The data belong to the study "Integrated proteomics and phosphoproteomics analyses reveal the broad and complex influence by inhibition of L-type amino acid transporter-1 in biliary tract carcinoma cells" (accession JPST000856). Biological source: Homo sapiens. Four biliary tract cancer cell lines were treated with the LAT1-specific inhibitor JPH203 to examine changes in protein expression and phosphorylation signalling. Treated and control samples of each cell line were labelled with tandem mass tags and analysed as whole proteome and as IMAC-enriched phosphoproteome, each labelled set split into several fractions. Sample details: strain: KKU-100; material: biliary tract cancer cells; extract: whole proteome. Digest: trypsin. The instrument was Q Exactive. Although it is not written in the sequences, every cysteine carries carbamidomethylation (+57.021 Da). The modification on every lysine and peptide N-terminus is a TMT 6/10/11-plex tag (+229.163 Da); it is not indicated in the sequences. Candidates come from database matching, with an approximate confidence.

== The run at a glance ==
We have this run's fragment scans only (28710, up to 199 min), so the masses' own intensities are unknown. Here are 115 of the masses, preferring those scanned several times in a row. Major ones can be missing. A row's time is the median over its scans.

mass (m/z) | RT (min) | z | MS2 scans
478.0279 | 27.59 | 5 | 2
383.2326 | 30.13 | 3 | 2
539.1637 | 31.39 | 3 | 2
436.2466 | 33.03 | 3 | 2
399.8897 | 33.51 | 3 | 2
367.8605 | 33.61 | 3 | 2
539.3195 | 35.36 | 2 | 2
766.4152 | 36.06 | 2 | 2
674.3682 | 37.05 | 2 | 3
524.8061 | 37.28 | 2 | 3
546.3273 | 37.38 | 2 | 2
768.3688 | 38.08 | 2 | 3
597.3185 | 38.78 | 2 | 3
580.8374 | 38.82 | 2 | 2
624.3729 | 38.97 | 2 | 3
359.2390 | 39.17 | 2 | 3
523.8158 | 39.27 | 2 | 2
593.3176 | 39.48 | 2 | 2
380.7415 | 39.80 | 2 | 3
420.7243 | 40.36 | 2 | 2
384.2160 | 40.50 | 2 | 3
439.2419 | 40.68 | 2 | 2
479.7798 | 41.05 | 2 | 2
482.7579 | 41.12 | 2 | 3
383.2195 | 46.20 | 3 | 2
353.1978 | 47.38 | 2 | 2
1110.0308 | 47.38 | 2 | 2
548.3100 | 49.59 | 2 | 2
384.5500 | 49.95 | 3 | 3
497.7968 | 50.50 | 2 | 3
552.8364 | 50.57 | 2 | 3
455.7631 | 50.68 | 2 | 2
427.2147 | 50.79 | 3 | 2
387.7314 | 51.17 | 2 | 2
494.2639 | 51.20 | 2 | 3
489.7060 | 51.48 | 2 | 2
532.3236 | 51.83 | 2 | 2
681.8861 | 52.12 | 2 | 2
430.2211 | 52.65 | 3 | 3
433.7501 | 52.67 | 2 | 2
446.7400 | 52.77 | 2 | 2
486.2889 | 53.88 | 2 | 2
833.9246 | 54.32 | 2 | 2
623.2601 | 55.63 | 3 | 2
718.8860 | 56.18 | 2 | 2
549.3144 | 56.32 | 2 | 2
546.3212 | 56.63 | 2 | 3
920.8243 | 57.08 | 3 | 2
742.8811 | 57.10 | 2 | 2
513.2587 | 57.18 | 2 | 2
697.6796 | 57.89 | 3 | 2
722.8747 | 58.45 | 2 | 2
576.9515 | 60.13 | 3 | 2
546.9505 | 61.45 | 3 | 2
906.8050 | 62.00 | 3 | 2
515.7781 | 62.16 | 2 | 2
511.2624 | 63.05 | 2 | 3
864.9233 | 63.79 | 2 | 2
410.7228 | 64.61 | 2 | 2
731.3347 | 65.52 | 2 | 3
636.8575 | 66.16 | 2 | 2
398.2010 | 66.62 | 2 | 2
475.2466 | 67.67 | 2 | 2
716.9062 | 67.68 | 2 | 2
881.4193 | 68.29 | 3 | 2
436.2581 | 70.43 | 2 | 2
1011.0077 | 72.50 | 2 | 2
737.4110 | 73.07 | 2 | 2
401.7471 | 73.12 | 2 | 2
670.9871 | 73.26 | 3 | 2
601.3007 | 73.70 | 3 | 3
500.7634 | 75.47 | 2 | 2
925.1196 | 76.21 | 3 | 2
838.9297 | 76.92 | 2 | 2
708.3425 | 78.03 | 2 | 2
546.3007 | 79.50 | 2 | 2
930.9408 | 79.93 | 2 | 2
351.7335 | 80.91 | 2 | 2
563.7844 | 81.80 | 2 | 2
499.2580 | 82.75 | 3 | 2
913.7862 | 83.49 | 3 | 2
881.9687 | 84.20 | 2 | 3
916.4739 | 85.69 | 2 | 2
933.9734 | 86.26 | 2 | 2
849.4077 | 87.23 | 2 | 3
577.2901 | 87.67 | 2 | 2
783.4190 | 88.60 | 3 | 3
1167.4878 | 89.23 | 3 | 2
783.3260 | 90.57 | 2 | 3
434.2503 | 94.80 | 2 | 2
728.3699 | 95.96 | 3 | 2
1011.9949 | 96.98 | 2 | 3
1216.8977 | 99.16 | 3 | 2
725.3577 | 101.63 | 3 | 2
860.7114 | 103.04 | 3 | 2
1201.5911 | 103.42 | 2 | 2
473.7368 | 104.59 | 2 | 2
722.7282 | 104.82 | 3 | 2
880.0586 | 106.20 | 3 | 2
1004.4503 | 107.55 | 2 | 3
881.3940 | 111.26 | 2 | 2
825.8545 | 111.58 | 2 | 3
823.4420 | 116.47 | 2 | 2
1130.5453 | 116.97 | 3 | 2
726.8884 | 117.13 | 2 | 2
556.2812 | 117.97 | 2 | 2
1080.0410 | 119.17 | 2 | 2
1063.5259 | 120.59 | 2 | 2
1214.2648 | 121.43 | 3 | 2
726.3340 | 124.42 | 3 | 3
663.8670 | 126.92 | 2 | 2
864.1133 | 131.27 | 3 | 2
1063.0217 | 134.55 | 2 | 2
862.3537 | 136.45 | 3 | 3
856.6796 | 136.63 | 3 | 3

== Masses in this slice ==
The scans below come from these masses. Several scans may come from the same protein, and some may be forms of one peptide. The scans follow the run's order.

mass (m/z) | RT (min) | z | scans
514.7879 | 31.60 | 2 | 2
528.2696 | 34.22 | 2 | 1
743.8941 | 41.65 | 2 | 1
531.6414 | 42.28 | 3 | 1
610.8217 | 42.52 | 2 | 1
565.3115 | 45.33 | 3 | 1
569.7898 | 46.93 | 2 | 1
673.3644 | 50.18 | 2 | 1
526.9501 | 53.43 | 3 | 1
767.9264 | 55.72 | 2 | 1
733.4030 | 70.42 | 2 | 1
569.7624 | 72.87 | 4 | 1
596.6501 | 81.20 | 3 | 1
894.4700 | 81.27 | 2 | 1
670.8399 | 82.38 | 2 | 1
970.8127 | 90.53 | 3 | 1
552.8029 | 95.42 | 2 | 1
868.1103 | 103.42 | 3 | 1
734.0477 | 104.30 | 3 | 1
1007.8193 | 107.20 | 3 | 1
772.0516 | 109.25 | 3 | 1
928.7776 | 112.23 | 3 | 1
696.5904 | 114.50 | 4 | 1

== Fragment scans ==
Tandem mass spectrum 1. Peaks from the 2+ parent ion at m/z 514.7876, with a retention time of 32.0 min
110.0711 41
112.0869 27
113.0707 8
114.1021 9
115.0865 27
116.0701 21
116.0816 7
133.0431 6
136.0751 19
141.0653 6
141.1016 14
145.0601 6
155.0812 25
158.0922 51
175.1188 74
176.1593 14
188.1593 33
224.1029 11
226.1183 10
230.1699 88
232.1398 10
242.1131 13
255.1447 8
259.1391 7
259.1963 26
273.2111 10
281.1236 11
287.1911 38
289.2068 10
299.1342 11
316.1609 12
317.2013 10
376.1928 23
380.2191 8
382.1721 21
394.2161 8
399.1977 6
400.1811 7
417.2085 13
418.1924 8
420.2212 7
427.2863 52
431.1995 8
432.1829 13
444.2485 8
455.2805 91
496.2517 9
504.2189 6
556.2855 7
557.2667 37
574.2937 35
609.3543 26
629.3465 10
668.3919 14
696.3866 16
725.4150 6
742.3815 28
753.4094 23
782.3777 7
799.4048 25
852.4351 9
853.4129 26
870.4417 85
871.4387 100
What it could be:
* GPAPGSGTR (80%)
Fragment assignments:
- imm R-NH3, 112.0869
- y1-NH3, 158.0922
- y1, 175.1188
- internal-PGS-H2O, 224.1029
- internal-APG, 226.1183
- cleaved tag, 230.1699
- internal-PGS, 242.1131
- y2-NH3, 259.1391
- a1, 259.1963
- b1, 287.1911
- internal-PGSG, 299.1342
- y3-NH3, 316.1609
- internal-PGSGT, 400.1811
- y4, 420.2212
- a3, 427.2863
- b3, 455.2805
- y6-H2O, 556.2855
- y6-NH3, 557.2667
- y6, 574.2937
- b5, 609.3543
- a6, 668.3919
- b6, 696.3866
- a7, 725.4150
- y8, 742.3815
- b7, 753.4094

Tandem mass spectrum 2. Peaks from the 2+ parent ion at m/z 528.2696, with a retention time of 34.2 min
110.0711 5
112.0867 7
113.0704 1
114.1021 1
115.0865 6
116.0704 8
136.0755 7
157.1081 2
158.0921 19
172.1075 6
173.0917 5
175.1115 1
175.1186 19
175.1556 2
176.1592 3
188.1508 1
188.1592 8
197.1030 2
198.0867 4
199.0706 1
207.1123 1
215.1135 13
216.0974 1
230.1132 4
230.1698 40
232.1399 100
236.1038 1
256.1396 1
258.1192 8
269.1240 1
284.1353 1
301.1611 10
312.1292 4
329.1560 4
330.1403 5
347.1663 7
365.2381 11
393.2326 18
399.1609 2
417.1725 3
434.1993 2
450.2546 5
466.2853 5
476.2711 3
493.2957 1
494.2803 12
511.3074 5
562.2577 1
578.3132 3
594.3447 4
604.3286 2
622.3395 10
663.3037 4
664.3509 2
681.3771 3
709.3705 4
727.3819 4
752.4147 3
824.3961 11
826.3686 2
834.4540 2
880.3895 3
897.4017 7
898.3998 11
What it could be:
* YTQSN(+0.98)GR (99%)
Fragment assignments:
- imm R-NH3, 112.0867
- imm Y, 136.0755
- y1-H2O, 157.1081
- y1-NH3, 158.0921
- y1, 175.1186
- internal-QS-H2O, 198.0867
- y2-NH3, 215.1135
- internal-QS, 216.0974
- internal-TQ, 230.1132
- cleaved tag, 230.1698
- y2, 232.1399
- y3-H2O, 329.1560
- y3-NH3, 330.1403
- y3, 347.1663
- a1, 365.2381
- b1, 393.2326
- y4-NH3, 417.1725
- y4, 434.1993
- a2, 466.2853
- b2-H2O, 476.2711
- b2, 494.2803
- y5, 562.2577
- a3, 594.3447
- b3-H2O, 604.3286
- b3, 622.3395
- y6, 663.3037
- a4, 681.3771
- b4, 709.3705
- b5, 824.3961

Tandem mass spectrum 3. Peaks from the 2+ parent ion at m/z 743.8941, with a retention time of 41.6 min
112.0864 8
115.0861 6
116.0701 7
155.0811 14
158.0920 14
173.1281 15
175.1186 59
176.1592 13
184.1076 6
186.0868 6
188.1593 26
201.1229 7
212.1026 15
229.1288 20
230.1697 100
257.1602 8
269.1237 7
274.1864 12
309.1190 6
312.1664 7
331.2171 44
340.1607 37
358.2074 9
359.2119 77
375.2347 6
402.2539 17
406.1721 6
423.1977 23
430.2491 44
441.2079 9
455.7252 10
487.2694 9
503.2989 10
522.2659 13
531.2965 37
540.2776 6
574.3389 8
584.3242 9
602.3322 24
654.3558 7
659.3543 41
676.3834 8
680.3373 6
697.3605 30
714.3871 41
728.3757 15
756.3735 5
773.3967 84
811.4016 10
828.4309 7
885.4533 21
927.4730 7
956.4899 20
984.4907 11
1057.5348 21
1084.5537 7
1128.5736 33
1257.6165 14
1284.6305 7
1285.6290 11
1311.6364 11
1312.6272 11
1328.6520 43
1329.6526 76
What it could be:
* EATAGNPGGQTVR (99%)
Fragment assignments:
- imm R-NH3, 112.0864
- internal-PG, 155.0811
- y1-NH3, 158.0920
- internal-TV-CO, 173.1281
- y1, 175.1186
- internal-NP-CO, 184.1076
- internal-GQ, 186.0868
- internal-TV, 201.1229
- internal-NP, 212.1026
- cleaved tag, 230.1697
- y2-NH3, 257.1602
- internal-GNP, 269.1237
- y2, 274.1864
- a1, 331.2171
- internal-AGNP, 340.1607
- y3-NH3, 358.2074
- b1, 359.2119
- y3, 375.2347
- a2, 402.2539
- b2, 430.2491
- internal-PGGQT, 441.2079
- b3, 531.2965
- internal-PGGQTV, 540.2776
- a4, 574.3389
- b4-H2O, 584.3242
- b4, 602.3322
- b5, 659.3543
- y7-NH3, 697.3605
- y7, 714.3871
- b6-NH3, 756.3735
- b6, 773.3967
- y8-NH3, 811.4016
- y8, 828.4309
- y9, 885.4533
- b8, 927.4730
- y10, 956.4899
- b9, 984.4907
- y11, 1057.5348
- y12, 1128.5736

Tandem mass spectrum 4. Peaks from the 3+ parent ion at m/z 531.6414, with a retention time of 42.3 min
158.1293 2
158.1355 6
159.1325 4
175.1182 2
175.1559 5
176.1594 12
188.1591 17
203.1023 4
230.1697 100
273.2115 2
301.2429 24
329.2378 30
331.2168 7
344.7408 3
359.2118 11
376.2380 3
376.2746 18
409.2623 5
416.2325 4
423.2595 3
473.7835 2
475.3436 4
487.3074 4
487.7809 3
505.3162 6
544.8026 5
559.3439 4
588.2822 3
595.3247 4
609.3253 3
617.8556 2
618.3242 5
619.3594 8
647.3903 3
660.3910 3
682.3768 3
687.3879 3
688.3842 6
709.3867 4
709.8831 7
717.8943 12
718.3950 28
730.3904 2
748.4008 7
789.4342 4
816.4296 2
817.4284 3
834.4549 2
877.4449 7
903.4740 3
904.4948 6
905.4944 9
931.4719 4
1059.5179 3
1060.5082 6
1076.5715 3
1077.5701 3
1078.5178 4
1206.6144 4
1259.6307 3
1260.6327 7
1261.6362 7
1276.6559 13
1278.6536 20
What it could be:
* EKEENEK (99%)
Fragment assignments:
- cleaved tag, 230.1697
- a1, 331.2168
- b1, 359.2118
- y1, 376.2746
- b3^2, 423.2595
- y2-H2O, 487.3074
- b4^2, 487.7809
- y2, 505.3162
- b5^2, 544.8026
- b6^2, 609.3253
- y6^2, 617.8556
- y3, 619.3594
- y4-H2O, 730.3904
- y4, 748.4008
- y5, 877.4449

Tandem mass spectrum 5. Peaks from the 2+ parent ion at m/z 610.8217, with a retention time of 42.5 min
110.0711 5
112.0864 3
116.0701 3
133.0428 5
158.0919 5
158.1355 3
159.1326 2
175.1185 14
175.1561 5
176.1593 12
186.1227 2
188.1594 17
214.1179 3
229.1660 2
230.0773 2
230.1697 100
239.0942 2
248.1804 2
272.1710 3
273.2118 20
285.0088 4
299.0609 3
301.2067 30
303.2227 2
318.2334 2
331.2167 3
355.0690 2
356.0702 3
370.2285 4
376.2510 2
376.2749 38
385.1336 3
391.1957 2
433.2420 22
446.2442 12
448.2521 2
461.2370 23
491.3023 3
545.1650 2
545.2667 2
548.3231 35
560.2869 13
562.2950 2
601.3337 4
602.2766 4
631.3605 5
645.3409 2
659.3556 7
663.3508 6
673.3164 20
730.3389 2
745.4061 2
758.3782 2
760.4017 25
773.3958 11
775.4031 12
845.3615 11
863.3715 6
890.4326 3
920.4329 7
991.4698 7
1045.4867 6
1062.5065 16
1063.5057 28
What it could be:
* ACPDGDK (99%)
Fragment assignments:
- imm C(cam), 133.0428
- cleaved tag, 230.1697
- a1, 273.2118
- b1, 301.2067
- y1, 376.2749
- internal-PDGD, 385.1336
- a2, 433.2420
- b2, 461.2370
- y2, 491.3023
- y3, 548.3231
- y4-H2O, 645.3409
- y4, 663.3508
- b4, 673.3164
- b5, 730.3389
- y5, 760.4017
- b6, 845.3615
- y6, 920.4329

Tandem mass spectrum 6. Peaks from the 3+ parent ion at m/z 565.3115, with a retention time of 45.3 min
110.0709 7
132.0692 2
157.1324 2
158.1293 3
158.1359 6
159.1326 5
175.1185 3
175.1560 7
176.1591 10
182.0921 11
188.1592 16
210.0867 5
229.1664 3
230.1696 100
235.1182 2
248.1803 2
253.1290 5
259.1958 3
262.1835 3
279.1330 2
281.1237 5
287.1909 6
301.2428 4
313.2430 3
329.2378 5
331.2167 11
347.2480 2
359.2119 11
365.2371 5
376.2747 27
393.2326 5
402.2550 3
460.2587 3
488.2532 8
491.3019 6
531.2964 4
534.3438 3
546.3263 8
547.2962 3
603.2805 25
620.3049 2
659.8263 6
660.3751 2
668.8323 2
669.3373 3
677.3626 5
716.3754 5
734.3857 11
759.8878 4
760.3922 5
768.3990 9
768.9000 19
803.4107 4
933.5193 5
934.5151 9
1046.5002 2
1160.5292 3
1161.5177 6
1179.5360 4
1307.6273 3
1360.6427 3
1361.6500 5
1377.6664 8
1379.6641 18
What it could be:
* EEN(+0.98)KGGEDK (99%)
Fragment assignments:
- cleaved tag, 230.1696
- a1, 331.2167
- b1, 359.2119
- y1, 376.2747
- a2, 460.2587
- b2, 488.2532
- y2, 491.3019
- y6^2, 546.3263
- b3, 603.2805
- b8^2, 659.8263
- y4, 677.3626
- y5-H2O, 716.3754
- y5, 734.3857

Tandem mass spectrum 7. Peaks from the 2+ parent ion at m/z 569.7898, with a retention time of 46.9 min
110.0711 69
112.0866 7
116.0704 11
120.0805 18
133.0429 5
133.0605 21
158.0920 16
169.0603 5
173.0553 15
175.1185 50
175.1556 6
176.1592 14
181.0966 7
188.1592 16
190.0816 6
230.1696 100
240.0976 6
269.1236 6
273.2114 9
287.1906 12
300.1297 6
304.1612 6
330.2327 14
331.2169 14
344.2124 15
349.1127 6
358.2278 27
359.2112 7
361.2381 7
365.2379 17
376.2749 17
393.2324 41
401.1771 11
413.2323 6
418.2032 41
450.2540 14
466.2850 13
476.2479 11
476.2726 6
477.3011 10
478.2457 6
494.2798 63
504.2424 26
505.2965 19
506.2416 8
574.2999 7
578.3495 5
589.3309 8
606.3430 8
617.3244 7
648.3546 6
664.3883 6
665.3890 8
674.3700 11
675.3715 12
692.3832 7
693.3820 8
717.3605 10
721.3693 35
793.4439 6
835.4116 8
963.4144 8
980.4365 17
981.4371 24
What it could be:
* GAFTDNER (99%)
Fragment assignments:
- imm R-NH3, 112.0866
- imm F, 120.0805
- y1-NH3, 158.0920
- y1, 175.1185
- cleaved tag, 230.1696
- b1, 287.1906
- y2, 304.1612
- a2, 330.2327
- b2, 358.2278
- y3-NH3, 401.1771
- y3, 418.2032
- a3, 477.3011
- b3, 505.2965
- a4, 578.3495
- b4, 606.3430
- b5, 721.3693
- b6, 835.4116

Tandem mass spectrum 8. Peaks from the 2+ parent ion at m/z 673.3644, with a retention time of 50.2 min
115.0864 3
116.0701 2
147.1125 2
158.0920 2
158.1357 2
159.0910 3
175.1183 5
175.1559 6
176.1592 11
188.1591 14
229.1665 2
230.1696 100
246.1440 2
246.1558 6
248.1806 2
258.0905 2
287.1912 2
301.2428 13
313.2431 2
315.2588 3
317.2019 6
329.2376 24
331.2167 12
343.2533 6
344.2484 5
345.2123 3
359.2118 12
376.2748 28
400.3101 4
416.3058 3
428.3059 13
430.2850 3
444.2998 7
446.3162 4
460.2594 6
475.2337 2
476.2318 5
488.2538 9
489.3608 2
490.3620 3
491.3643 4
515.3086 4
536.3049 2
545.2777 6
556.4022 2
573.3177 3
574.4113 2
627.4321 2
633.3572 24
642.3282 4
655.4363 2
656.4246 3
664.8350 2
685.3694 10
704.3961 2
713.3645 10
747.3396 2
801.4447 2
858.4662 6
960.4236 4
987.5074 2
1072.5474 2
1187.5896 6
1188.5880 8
What it could be:
* EEGPAPCK (99%)
Fragment assignments:
- cleaved tag, 230.1696
- a1, 331.2167
- b1, 359.2118
- y1, 376.2748
- a2, 460.2594
- b2, 488.2538
- y2, 536.3049
- b3, 545.2777
- y3, 633.3572
- b4, 642.3282
- a5, 685.3694
- y4, 704.3961
- b5, 713.3645
- y5, 801.4447
- y6, 858.4662
- y7, 987.5074

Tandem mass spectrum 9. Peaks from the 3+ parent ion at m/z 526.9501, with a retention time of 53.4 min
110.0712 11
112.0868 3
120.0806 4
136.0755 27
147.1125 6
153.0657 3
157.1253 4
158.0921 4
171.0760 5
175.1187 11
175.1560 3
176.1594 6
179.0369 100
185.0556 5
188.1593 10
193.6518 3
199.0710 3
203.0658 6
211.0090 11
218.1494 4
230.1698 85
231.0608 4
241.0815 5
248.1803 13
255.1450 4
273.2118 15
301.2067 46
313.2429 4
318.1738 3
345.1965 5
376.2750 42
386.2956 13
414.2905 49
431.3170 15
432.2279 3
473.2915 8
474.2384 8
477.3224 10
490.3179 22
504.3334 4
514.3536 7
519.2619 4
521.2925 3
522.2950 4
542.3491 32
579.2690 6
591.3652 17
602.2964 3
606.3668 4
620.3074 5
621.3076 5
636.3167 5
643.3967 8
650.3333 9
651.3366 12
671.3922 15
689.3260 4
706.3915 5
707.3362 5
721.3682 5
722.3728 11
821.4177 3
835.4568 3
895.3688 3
What it could be:
* AIQESN(+0.98)DTNK (99%)
Fragment assignments:
- cleaved tag, 230.1698
- a1, 273.2118
- b1, 301.2067
- y1, 376.2750
- a2, 386.2956
- b2, 414.2905
- y2-NH3, 473.2915
- y2, 490.3179
- a3, 514.3536
- b3, 542.3491
- y3, 591.3652
- a4, 643.3967
- b4, 671.3922
- y4, 706.3915
- y5, 821.4177

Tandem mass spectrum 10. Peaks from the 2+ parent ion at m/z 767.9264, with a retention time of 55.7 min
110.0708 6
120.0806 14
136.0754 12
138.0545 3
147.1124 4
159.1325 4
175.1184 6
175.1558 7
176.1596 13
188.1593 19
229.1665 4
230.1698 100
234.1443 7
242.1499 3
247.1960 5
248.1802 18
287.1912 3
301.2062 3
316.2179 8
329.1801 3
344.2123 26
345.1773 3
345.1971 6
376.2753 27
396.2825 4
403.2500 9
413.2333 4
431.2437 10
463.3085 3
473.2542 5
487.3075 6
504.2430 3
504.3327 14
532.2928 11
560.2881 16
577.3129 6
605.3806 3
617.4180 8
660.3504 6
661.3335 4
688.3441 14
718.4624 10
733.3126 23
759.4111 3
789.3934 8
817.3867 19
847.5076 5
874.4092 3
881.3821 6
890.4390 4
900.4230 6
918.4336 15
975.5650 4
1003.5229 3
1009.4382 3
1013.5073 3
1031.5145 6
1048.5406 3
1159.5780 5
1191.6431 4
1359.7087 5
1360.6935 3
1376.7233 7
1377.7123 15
What it could be:
* NSEQETLQK (99%)
Fragment assignments:
- cleaved tag, 230.1698
- a1, 316.2179
- b1, 344.2123
- y1, 376.2753
- a2, 403.2500
- b2-H2O, 413.2333
- b2, 431.2437
- y2-NH3, 487.3075
- y2, 504.3327
- a3, 532.2928
- b3, 560.2881
- y3, 617.4180
- a4, 660.3504
- b4, 688.3441
- y4, 718.4624
- precursor-NH3^2, 759.4111
- a5, 789.3934
- b5, 817.3867
- y5, 847.5076
- a6, 890.4390
- b6-H2O, 900.4230
- b6, 918.4336
- y6, 975.5650
- a7, 1003.5229
- b7-H2O, 1013.5073
- b7, 1031.5145
- b8, 1159.5780
- y8, 1191.6431

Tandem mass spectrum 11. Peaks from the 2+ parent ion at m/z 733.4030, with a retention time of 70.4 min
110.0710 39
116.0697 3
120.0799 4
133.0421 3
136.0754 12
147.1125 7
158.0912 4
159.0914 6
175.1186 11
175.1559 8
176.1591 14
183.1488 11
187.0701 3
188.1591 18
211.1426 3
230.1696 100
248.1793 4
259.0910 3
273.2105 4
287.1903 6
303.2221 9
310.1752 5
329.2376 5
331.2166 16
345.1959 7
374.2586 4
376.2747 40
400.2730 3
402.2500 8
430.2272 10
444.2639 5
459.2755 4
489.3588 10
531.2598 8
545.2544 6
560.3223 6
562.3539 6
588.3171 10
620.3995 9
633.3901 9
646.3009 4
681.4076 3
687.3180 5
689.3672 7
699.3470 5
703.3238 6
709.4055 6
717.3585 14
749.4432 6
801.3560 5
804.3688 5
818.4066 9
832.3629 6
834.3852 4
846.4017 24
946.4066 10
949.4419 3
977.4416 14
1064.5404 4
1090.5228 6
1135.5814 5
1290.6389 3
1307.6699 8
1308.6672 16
What it could be:
* TAGEEEMIK (99%)
Fragment assignments:
- cleaved tag, 230.1696
- a1, 303.2221
- b1, 331.2166
- a2, 374.2586
- y1, 376.2747
- b2, 402.2500
- b3, 459.2755
- y2, 489.3588
- a4, 560.3223
- b4, 588.3171
- y3, 620.3995
- a5, 689.3672
- b5-H2O, 699.3470
- b5, 717.3585
- y4, 749.4432
- a6, 818.4066
- b6, 846.4017
- a7, 949.4419
- b7, 977.4416
- y7, 1064.5404
- b8, 1090.5228
- y8, 1135.5814

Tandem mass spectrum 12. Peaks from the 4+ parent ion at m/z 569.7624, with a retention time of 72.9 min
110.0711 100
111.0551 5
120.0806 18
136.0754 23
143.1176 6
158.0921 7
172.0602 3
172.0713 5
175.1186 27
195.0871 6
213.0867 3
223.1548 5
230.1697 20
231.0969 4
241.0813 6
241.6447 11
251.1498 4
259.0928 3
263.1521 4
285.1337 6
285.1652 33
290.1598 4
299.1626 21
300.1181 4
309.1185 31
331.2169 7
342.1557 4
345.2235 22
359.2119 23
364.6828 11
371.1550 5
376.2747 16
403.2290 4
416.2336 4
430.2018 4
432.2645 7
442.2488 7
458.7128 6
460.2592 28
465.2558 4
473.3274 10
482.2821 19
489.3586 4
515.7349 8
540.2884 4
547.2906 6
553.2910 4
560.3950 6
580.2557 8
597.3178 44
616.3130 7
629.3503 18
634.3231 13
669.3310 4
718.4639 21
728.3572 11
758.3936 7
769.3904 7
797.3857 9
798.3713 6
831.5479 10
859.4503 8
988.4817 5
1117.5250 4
What it could be:
* ETHMMGNEEETEFHGLR (99%)
Fragment assignments:
- imm H, 110.0711
- imm F, 120.0806
- y1-NH3, 158.0921
- internal-GN, 172.0713
- y1, 175.1186
- internal-HG, 195.0871
- internal-ET-H2O, 213.0867
- cleaved tag, 230.1697
- internal-ET, 231.0969
- internal-EE-H2O, 241.0813
- y4^2, 241.6447
- internal-EE, 259.0928
- internal-FH, 285.1337
- b3-H2O^2, 290.1598
- b3^2, 299.1626
- a1, 331.2169
- internal-FHG, 342.1557
- y3, 345.2235
- b1, 359.2119
- b4^2, 364.6828
- b5^2, 430.2018
- a2, 432.2645
- b2-H2O, 442.2488
- b6^2, 458.7128
- b2, 460.2592
- y4-NH3, 465.2558
- y4, 482.2821
- b7^2, 515.7349
- b8^2, 580.2557
- b3, 597.3178
- y5, 629.3503
- b4, 728.3572
- y6, 758.3936
- y8, 988.4817
- y9, 1117.5250

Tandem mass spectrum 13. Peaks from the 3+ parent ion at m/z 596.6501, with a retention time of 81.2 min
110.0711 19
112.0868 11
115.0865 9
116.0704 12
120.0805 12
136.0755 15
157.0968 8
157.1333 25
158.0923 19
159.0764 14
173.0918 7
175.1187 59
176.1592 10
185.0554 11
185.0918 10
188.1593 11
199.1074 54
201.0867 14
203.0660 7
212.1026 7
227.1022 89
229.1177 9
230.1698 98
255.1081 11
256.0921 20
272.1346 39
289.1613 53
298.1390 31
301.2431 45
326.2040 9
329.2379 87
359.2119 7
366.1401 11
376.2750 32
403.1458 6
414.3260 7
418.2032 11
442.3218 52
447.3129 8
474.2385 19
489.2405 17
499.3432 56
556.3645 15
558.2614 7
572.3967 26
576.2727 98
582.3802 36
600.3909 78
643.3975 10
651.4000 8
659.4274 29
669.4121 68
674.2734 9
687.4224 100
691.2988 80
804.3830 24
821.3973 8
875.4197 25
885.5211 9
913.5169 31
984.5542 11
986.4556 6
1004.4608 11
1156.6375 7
What it could be:
* VLGTSPEAIDSAENR (99%)
Fragment assignments:
- imm R-NH3, 112.0868
- internal-SP-CO, 157.0968
- y1-NH3, 158.0923
- internal-GT, 159.0764
- internal-EA-CO, 173.0918
- y1, 175.1187
- internal-DS-H2O, 185.0554
- internal-SP, 185.0918
- internal-PE-CO, 199.1074
- internal-EA, 201.0867
- internal-DS, 203.0660
- internal-PE, 227.1022
- internal-ID, 229.1177
- cleaved tag, 230.1698
- y2-NH3, 272.1346
- y2, 289.1613
- internal-PEA, 298.1390
- a1, 301.2431
- b1, 329.2379
- internal-DSAE, 403.1458
- a2, 414.3260
- y3, 418.2032
- b2, 442.3218
- y4, 489.2405
- b3, 499.3432
- y5-H2O, 558.2614
- a4, 572.3967
- y5, 576.2727
- b4-H2O, 582.3802
- b4, 600.3909
- a5, 659.4274
- b5-H2O, 669.4121
- y6-NH3, 674.2734
- b5, 687.4224
- y6, 691.2988
- y7, 804.3830
- y8, 875.4197
- a7, 885.5211
- b7, 913.5169
- b8, 984.5542
- y9-H2O, 986.4556
- y9, 1004.4608

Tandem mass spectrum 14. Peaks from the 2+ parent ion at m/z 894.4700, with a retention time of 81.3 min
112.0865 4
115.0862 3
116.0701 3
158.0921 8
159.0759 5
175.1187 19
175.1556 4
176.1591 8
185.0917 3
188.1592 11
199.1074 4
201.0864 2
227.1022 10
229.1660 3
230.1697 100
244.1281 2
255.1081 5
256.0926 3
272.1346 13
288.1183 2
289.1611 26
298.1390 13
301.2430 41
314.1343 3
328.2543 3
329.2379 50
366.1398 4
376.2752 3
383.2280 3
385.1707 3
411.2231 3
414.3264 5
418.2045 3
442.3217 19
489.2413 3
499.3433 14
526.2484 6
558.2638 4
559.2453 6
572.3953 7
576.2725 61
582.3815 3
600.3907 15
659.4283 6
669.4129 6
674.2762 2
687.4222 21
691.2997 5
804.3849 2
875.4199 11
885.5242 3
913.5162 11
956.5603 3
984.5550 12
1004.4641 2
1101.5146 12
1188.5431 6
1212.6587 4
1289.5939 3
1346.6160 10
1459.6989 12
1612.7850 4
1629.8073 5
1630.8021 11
The same neutral mass as scan 13, in a different charge state and at about the same time. The peaks in common include that scan's y2, y3, y4, y5, y6, y7, y8 and y9.
What it could be:
* VLGTSPEAIDSAENR (99%)
Fragment assignments:
- imm R-NH3, 112.0865
- y1-NH3, 158.0921
- internal-GT, 159.0759
- y1, 175.1187
- internal-SP, 185.0917
- internal-PE-CO, 199.1074
- internal-EA, 201.0864
- internal-PE, 227.1022
- cleaved tag, 230.1697
- y2-NH3, 272.1346
- internal-SAE, 288.1183
- y2, 289.1611
- internal-PEA, 298.1390
- a1, 301.2430
- internal-SPE, 314.1343
- b1, 329.2379
- internal-SPEA, 385.1707
- internal-PEAI, 411.2231
- a2, 414.3264
- y3, 418.2045
- b2, 442.3217
- y4, 489.2413
- b3, 499.3433
- internal-PEAID, 526.2484
- y5-H2O, 558.2638
- y5-NH3, 559.2453
- a4, 572.3953
- y5, 576.2725
- b4-H2O, 582.3815
- b4, 600.3907
- a5, 659.4283
- b5-H2O, 669.4129
- y6-NH3, 674.2762
- b5, 687.4222
- y6, 691.2997
- y7, 804.3849
- y8, 875.4199
- a7, 885.5242
- b7, 913.5162
- a8, 956.5603
- b8, 984.5550
- y9, 1004.4641
- y10, 1101.5146
- y11, 1188.5431
- b10, 1212.6587
- y12, 1289.5939
- y13, 1346.6160
- y14, 1459.6989

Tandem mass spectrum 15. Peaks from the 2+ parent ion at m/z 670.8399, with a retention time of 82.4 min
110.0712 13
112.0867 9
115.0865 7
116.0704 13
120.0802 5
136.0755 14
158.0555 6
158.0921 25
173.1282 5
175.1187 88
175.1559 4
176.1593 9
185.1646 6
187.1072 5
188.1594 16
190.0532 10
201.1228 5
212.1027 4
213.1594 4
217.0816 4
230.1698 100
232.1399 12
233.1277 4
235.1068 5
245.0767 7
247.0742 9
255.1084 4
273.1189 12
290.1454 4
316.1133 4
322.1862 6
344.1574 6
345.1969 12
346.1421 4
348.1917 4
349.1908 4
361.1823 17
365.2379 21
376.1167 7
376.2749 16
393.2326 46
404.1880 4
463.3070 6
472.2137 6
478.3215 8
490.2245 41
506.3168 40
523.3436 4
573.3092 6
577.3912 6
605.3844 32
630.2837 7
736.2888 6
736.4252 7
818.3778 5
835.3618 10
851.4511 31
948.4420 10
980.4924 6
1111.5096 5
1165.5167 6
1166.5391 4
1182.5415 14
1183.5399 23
What it could be:
* YLVMDEADR (99%)
Fragment assignments:
- imm R-NH3, 112.0867
- imm Y, 136.0755
- y1-NH3, 158.0921
- y1, 175.1187
- internal-LV-CO, 185.1646
- internal-LV, 213.1594
- internal-DE-CO, 217.0816
- cleaved tag, 230.1698
- internal-DE, 245.0767
- internal-MD, 247.0742
- y2-NH3, 273.1189
- y2, 290.1454
- internal-DEA, 316.1133
- y3-NH3, 344.1574
- internal-VMD, 346.1421
- y3, 361.1823
- a1, 365.2379
- internal-MDE, 376.1167
- b1, 393.2326
- y4-H2O, 472.2137
- a2, 478.3215
- y4, 490.2245
- b2, 506.3168
- a3, 577.3912
- b3, 605.3844
- y6, 736.2888
- b4, 736.4252
- y7, 835.3618
- b5, 851.4511
- y8, 948.4420
- b6, 980.4924

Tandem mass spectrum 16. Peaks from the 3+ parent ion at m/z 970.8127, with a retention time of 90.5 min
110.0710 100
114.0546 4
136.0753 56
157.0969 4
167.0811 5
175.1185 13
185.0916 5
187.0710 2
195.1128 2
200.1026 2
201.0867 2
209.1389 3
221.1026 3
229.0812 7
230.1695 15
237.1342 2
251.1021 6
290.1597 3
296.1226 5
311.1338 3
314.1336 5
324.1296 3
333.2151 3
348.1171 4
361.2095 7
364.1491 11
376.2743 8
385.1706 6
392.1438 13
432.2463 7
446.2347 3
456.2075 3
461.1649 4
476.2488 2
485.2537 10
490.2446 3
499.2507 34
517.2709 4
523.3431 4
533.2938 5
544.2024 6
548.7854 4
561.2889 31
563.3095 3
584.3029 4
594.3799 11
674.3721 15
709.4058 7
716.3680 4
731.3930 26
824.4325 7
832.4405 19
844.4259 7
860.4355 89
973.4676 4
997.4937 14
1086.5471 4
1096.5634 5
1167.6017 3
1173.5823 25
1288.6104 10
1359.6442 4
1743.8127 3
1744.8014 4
What it could be:
* MAEIGEHVAPSEAAN(+0.98)SLEQAQAAAER (99%)
Fragment assignments:
- imm H, 110.0710
- internal-PS-CO, 157.0969
- internal-PS-H2O, 167.0811
- y1, 175.1185
- internal-PS, 185.0916
- internal-GE, 187.0710
- internal-QA, 200.1026
- internal-AE, 201.0867
- internal-HV-CO, 209.1389
- cleaved tag, 230.1695
- internal-HV, 237.1342
- internal-PSE-H2O, 296.1226
- internal-PSE, 314.1336
- internal-GEH, 324.1296
- a1, 333.2151
- b1, 361.2095
- internal-APSE, 385.1706
- b2, 432.2463
- y4, 446.2347
- internal-PSEAA, 456.2075
- b7-H2O^2, 490.2446
- b7^2, 499.2507
- y5, 517.2709
- a3, 533.2938
- b8^2, 548.7854
- b3, 561.2889
- b9^2, 584.3029
- b4, 674.3721
- y7, 716.3680
- b5, 731.3930
- a6, 832.4405
- y8, 844.4259
- b6, 860.4355
- y9, 973.4676
- b7, 997.4937
- y10, 1086.5471
- b8, 1096.5634
- b9, 1167.6017
- y11, 1173.5823
- y12, 1288.6104
- y13, 1359.6442
- y17, 1743.8127
- y17 iso1, 1744.8014

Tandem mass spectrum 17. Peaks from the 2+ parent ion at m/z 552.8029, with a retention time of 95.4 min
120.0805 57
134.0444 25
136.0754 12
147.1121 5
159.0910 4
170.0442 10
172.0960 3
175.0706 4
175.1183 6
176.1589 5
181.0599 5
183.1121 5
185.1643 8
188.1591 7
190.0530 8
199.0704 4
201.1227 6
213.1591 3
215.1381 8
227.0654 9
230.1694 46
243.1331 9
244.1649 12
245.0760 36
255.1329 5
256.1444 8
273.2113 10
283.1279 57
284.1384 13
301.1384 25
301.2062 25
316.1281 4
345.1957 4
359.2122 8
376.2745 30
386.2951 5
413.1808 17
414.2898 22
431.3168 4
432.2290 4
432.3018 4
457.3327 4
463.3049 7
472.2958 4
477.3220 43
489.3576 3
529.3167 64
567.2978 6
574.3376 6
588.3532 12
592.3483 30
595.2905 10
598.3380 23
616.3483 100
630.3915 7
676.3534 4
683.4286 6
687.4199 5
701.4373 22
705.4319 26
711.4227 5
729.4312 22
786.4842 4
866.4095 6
What it could be:
* ALN(+0.98)SILED (99%)
Fragment assignments:
- y1, 134.0444
- cleaved tag, 230.1694
- y2-H2O, 245.0760
- a1, 273.2113
- b1, 301.2062
- a2, 386.2951
- b2, 414.2898
- b3, 529.3167
- a4, 588.3532
- b4-H2O, 598.3380
- b4, 616.3483
- a5, 701.4373
- b5-H2O, 711.4227
- b5, 729.4312

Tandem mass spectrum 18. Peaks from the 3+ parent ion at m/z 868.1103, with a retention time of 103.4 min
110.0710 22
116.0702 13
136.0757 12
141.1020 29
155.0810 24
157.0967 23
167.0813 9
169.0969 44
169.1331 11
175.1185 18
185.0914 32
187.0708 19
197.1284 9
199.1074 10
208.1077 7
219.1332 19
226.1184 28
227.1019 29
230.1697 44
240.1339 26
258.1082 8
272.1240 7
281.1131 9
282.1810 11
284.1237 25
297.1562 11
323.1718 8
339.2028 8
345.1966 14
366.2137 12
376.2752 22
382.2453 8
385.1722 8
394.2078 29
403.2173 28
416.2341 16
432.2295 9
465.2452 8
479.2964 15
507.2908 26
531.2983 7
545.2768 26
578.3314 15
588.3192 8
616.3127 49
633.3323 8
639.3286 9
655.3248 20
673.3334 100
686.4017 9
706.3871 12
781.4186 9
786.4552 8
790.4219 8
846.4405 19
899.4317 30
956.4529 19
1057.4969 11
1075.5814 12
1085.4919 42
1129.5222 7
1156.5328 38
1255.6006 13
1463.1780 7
What it could be:
* GEEAGPEGEAVPAAPAGPALAQPSSL (90%)
Fragment assignments:
- y2, 219.1332
- internal-AGP, 226.1184
- cleaved tag, 230.1697
- internal-PAA, 240.1339
- internal-EAG, 258.1082
- internal-PSS, 272.1240
- internal-PAL, 282.1810
- internal-GPE, 284.1237
- internal-AQP, 297.1562
- internal-PAGP, 323.1718
- internal-AVPA, 339.2028
- internal-PAGPA, 394.2078
- y4, 403.2173
- b2, 416.2341
- internal-PAAPAG, 465.2452
- internal-PAGPAL, 507.2908
- b3, 545.2768
- internal-PALAQP, 578.3314
- a4, 588.3192
- b4, 616.3127
- b5-H2O, 655.3248
- b5, 673.3334
- b7, 899.4317
- b8, 956.4529
- a9, 1057.4969
- b9, 1085.4919
- b10, 1156.5328
- b11, 1255.6006

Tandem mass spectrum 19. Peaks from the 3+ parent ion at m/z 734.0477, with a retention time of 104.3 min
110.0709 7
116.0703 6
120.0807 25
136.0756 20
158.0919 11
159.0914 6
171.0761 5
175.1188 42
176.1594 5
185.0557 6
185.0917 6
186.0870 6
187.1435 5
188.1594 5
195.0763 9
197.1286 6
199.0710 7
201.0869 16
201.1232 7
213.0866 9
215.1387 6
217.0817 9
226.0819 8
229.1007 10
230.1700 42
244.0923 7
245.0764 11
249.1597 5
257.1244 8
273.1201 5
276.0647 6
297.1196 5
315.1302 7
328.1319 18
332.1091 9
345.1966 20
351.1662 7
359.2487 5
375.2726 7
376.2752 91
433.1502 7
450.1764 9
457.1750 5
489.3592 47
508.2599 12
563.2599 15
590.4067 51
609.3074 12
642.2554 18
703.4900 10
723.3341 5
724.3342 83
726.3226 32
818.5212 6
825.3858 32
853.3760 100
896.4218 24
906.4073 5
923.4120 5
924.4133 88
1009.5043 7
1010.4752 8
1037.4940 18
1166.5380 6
What it could be:
* N(+0.98)YTDEAIETDDLTIK (99%)
Fragment assignments:
- imm Y, 136.0756
- internal-LT-CO, 187.1435
- internal-LT-H2O, 197.1286
- internal-TD-H2O, 199.0710
- internal-EA, 201.0869
- internal-LT, 215.1387
- internal-TD, 217.0817
- cleaved tag, 230.1700
- internal-DE, 245.0764
- internal-TDD, 332.1091
- b1, 345.1966
- y1-NH3, 359.2487
- y1, 376.2752
- y2, 489.3592
- b2, 508.2599
- y3, 590.4067
- b3, 609.3074
- y4, 703.4900
- b4, 724.3342
- y5, 818.5212
- a5, 825.3858
- b5, 853.3760
- a6, 896.4218
- b6-H2O, 906.4073
- b6, 924.4133
- a7, 1009.5043
- b7, 1037.4940
- b8, 1166.5380

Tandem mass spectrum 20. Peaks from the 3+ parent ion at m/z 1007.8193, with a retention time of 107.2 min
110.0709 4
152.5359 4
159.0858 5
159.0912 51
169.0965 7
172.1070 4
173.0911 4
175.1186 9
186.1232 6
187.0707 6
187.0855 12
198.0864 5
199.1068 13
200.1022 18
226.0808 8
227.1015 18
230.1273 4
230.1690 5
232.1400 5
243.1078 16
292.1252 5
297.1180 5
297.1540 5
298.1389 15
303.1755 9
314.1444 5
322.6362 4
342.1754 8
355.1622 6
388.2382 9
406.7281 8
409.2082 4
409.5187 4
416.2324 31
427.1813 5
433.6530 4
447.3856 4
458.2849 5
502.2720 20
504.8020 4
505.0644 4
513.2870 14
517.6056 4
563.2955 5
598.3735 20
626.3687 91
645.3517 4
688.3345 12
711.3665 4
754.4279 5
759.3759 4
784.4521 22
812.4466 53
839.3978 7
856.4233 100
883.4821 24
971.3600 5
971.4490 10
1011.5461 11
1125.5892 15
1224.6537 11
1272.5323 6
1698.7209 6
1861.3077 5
What it could be:
* GEPLWAQNVVPEAEGEDDPAGEAQAGR (99%)
Fragment assignments:
- imm W, 159.0912
- internal-PA, 169.0965
- internal-AQ-CO, 172.1070
- y1, 175.1186
- internal-EG, 187.0707
- internal-EP-CO, 199.1068
- internal-AQ, 200.1022
- internal-EP, 227.1015
- cleaved tag, 230.1690
- y2, 232.1400
- internal-QN, 243.1078
- internal-PEA, 298.1389
- y3, 303.1755
- internal-AQN, 314.1444
- internal-QNV, 342.1754
- internal-PAGE, 355.1622
- a2, 388.2382
- b2, 416.2324
- internal-PEAE, 427.1813
- y5, 502.2720
- b3, 513.2870
- a4, 598.3735
- b4, 626.3687
- y7, 688.3345
- y8, 759.3759
- a5, 784.4521
- b5, 812.4466
- y9-NH3, 839.3978
- y9, 856.4233
- b6, 883.4821
- y10, 971.4490
- b7, 1011.5461
- b8, 1125.5892
- b9, 1224.6537
- y13, 1272.5323
- y17, 1698.7209

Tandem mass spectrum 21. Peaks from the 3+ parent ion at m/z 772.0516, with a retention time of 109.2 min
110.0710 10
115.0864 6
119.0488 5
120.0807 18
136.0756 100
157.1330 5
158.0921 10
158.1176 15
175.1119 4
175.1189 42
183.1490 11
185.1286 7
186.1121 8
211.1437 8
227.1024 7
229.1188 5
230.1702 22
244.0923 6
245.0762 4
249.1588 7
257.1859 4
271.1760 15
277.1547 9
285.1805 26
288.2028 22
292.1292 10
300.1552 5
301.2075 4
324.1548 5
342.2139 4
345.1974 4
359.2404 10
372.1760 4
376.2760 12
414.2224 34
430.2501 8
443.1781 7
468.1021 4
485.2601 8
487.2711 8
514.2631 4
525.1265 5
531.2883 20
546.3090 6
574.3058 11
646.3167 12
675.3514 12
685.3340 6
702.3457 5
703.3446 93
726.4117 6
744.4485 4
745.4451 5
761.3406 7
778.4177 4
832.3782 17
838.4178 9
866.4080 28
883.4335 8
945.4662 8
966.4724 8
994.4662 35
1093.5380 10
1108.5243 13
What it could be:
* AEGSEYQVLYIADDNEIR (99%)
Fragment assignments:
- imm Y, 136.0756
- internal-IA-CO, 157.1330
- y1-NH3, 158.0921
- y1, 175.1189
- internal-IA, 185.1286
- cleaved tag, 230.1702
- internal-NE, 244.0923
- internal-LY-CO, 249.1588
- y2-NH3, 271.1760
- internal-LY, 277.1547
- y2, 288.2028
- internal-YQ, 292.1292
- internal-IAD, 300.1552
- b1, 301.2075
- b2, 430.2501
- b3, 487.2711
- y4-NH3, 514.2631
- y4, 531.2883
- a4, 546.3090
- b4, 574.3058
- y5, 646.3167
- a5, 675.3514
- b5-H2O, 685.3340
- b5, 703.3446
- y6, 761.3406
- y7, 832.3782
- a6, 838.4178
- b6, 866.4080
- y8, 945.4662
- a7, 966.4724
- b7, 994.4662
- b8, 1093.5380
- y9, 1108.5243

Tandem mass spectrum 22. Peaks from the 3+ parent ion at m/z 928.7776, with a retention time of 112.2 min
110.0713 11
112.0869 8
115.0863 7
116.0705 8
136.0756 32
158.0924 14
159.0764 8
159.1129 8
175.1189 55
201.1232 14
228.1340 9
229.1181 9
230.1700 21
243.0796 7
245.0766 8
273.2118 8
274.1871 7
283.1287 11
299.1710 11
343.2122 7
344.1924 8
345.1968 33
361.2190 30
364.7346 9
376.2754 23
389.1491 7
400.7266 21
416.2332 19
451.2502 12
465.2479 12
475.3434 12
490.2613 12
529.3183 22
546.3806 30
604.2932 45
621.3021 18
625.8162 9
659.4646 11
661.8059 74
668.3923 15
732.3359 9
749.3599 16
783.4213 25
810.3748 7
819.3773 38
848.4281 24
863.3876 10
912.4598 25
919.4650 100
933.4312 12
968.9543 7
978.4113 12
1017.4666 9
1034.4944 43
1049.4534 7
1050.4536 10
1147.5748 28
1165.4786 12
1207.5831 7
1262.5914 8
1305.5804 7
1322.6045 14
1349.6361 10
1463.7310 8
What it could be:
* DALRDEYDDLSDLN(+0.98)AVQMESVR (99%)
Fragment assignments:
- imm R-NH3, 112.0869
- imm Y, 136.0756
- y1-NH3, 158.0924
- y1, 175.1189
- internal-LS, 201.1232
- internal-VQ, 228.1340
- internal-DL, 229.1181
- cleaved tag, 230.1700
- internal-DE, 245.0766
- y2, 274.1871
- internal-AVQ, 299.1710
- b4^2, 343.2122
- y3-NH3, 344.1924
- b1, 345.1968
- y3, 361.2190
- internal-QME, 389.1491
- b5^2, 400.7266
- b2, 416.2332
- b6^2, 465.2479
- y4, 490.2613
- b3, 529.3183
- b8^2, 604.2932
- y5, 621.3021
- b9^2, 661.8059
- b4-NH3, 668.3923
- y6-NH3, 732.3359
- y6, 749.3599
- b5-NH3, 783.4213
- b12-H2O^2, 810.3748
- b12^2, 819.3773
- y7, 848.4281
- b6-NH3, 912.4598
- y8, 919.4650
- b14^2, 933.4312
- b15^2, 968.9543
- y9-NH3, 1017.4666
- y9, 1034.4944
- y18^2, 1050.4536
- y10, 1147.5748
- b8, 1207.5831
- b9-NH3, 1305.5804
- b9, 1322.6045
- y12, 1349.6361

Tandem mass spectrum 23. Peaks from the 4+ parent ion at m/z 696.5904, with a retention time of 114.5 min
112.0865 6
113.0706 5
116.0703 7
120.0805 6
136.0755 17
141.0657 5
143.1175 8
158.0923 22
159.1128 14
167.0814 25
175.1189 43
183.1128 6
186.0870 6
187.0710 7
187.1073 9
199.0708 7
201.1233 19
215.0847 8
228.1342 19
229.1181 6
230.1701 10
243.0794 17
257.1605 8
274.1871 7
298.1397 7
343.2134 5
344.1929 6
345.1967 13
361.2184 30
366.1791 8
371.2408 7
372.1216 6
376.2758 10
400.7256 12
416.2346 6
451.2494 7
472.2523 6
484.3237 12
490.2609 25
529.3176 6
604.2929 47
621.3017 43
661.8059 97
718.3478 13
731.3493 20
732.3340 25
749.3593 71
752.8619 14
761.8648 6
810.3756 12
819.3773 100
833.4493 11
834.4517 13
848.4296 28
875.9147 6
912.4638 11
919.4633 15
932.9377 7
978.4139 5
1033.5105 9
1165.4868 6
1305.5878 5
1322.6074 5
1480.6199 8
Relative to scan 22, this peptide measures about 0.98 Da lighter. Shared peaks include scan 22's y1, y2, y3, y4, y5, y6, y7 and y8. Moved by the same mass, divided by the ion's charge: that scan's b14^2 to 932.9377, y9 to 1033.5105.
What it could be:
* DALRDEYDDLSDLNAVQMESVR (99%)
Fragment assignments:
- imm R-NH3, 112.0865
- imm Y, 136.0755
- y1-NH3, 158.0923
- internal-SV-CO, 159.1128
- y1, 175.1189
- internal-LS-H2O, 183.1128
- internal-NA, 186.0870
- internal-SV, 187.1073
- internal-LS, 201.1233
- internal-LN, 228.1342
- internal-DL, 229.1181
- cleaved tag, 230.1701
- y2-NH3, 257.1605
- y2, 274.1871
- b4^2, 343.2134
- y3-NH3, 344.1929
- b1, 345.1967
- y3, 361.2184
- y6-H2O^2, 366.1791
- b5^2, 400.7256
- b2, 416.2346
- y4-H2O, 472.2523
- y4, 490.2609
- b3, 529.3176
- b8^2, 604.2929
- y5, 621.3017
- b9^2, 661.8059
- b10^2, 718.3478
- y6-H2O, 731.3493
- y6-NH3, 732.3340
- y6, 749.3593
- b11-H2O^2, 752.8619
- b11^2, 761.8648
- b12-H2O^2, 810.3756
- b12^2, 819.3773
- y7, 848.4296
- b13^2, 875.9147
- b6-NH3, 912.4638
- y8, 919.4633
- b14^2, 932.9377
- y9, 1033.5105
- b9-NH3, 1305.5878
- b9, 1322.6074

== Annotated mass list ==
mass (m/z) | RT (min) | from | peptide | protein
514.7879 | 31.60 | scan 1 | GPAPGSGTR (uncertain) | SAMD1, if the peptide is right
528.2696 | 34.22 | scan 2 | YTQSN(+0.98)GR | PSMA7 (or a close relative)
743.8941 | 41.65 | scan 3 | EATAGNPGGQTVR | CAD
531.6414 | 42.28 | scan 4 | EKEENEK | PSMA7 (or a close relative)
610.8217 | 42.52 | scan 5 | ACPDGDK | ZC3H7B
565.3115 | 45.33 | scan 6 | EEN(+0.98)KGGEDK | YWHAE
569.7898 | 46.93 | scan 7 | GAFTDNER | PITRM1
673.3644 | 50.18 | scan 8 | EEGPAPCK | RIOX2
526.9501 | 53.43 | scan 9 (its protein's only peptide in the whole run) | AIQESN(+0.98)DTNK | C18orf32 (rests on one peptide)
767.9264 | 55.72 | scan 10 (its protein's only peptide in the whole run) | NSEQETLQK | NBAS (rests on one peptide)
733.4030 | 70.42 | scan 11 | TAGEEEMIK | FRG1
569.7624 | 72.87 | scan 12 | ETHMMGNEEETEFHGLR | RIOX2
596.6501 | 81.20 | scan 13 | VLGTSPEAIDSAENR | CAD
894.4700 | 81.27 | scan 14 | VLGTSPEAIDSAENR | CAD
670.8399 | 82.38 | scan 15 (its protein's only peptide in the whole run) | YLVMDEADR | DDX47 (rests on one peptide)
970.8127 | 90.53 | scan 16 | MAEIGEHVAPSEAAN(+0.98)SLEQAQAAAER | CAD
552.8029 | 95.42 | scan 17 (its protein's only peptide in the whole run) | ALN(+0.98)SILED | NOP9 (rests on one peptide)
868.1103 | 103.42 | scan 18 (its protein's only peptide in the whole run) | GEEAGPEGEAVPAAPAGPALAQPSSL | SLC25A29 (rests on one peptide)
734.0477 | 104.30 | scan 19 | N(+0.98)YTDEAIETDDLTIK | PSMA7
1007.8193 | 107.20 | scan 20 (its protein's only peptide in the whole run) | GEPLWAQNVVPEAEGEDDPAGEAQAGR | RCCD1 (rests on one peptide)
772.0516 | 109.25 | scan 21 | AEGSEYQVLYIADDNEIR | LRP1
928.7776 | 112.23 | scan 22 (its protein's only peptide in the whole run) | DALRDEYDDLSDLN(+0.98)AVQMESVR | PGRMC2 (rests on one peptide)
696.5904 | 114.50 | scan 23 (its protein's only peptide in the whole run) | DALRDEYDDLSDLNAVQMESVR | PGRMC2 (rests on one peptide)

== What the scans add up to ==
- Scans 2, 4 and 19: 3 peptides of Proteasome subunit alpha type-7 (PSMA7, O14818). These scans cover residues 118-124, 175-189 and 235-241 of its 248 residues. 2 of the peptides could also come from a close relative.
- Scans 3, 13, 14 and 16: 3 peptides of Multifunctional protein CAD (CAD, P27708). These scans cover residues 359-371, 522-547 and 1034-1048 of its 2225 residues.
- Scans 8 and 12: 2 peptides of Ribosomal oxygenase 2 (RIOX2, Q8IUF8). These scans cover residues 13-20 and 402-418 of its 465 residues.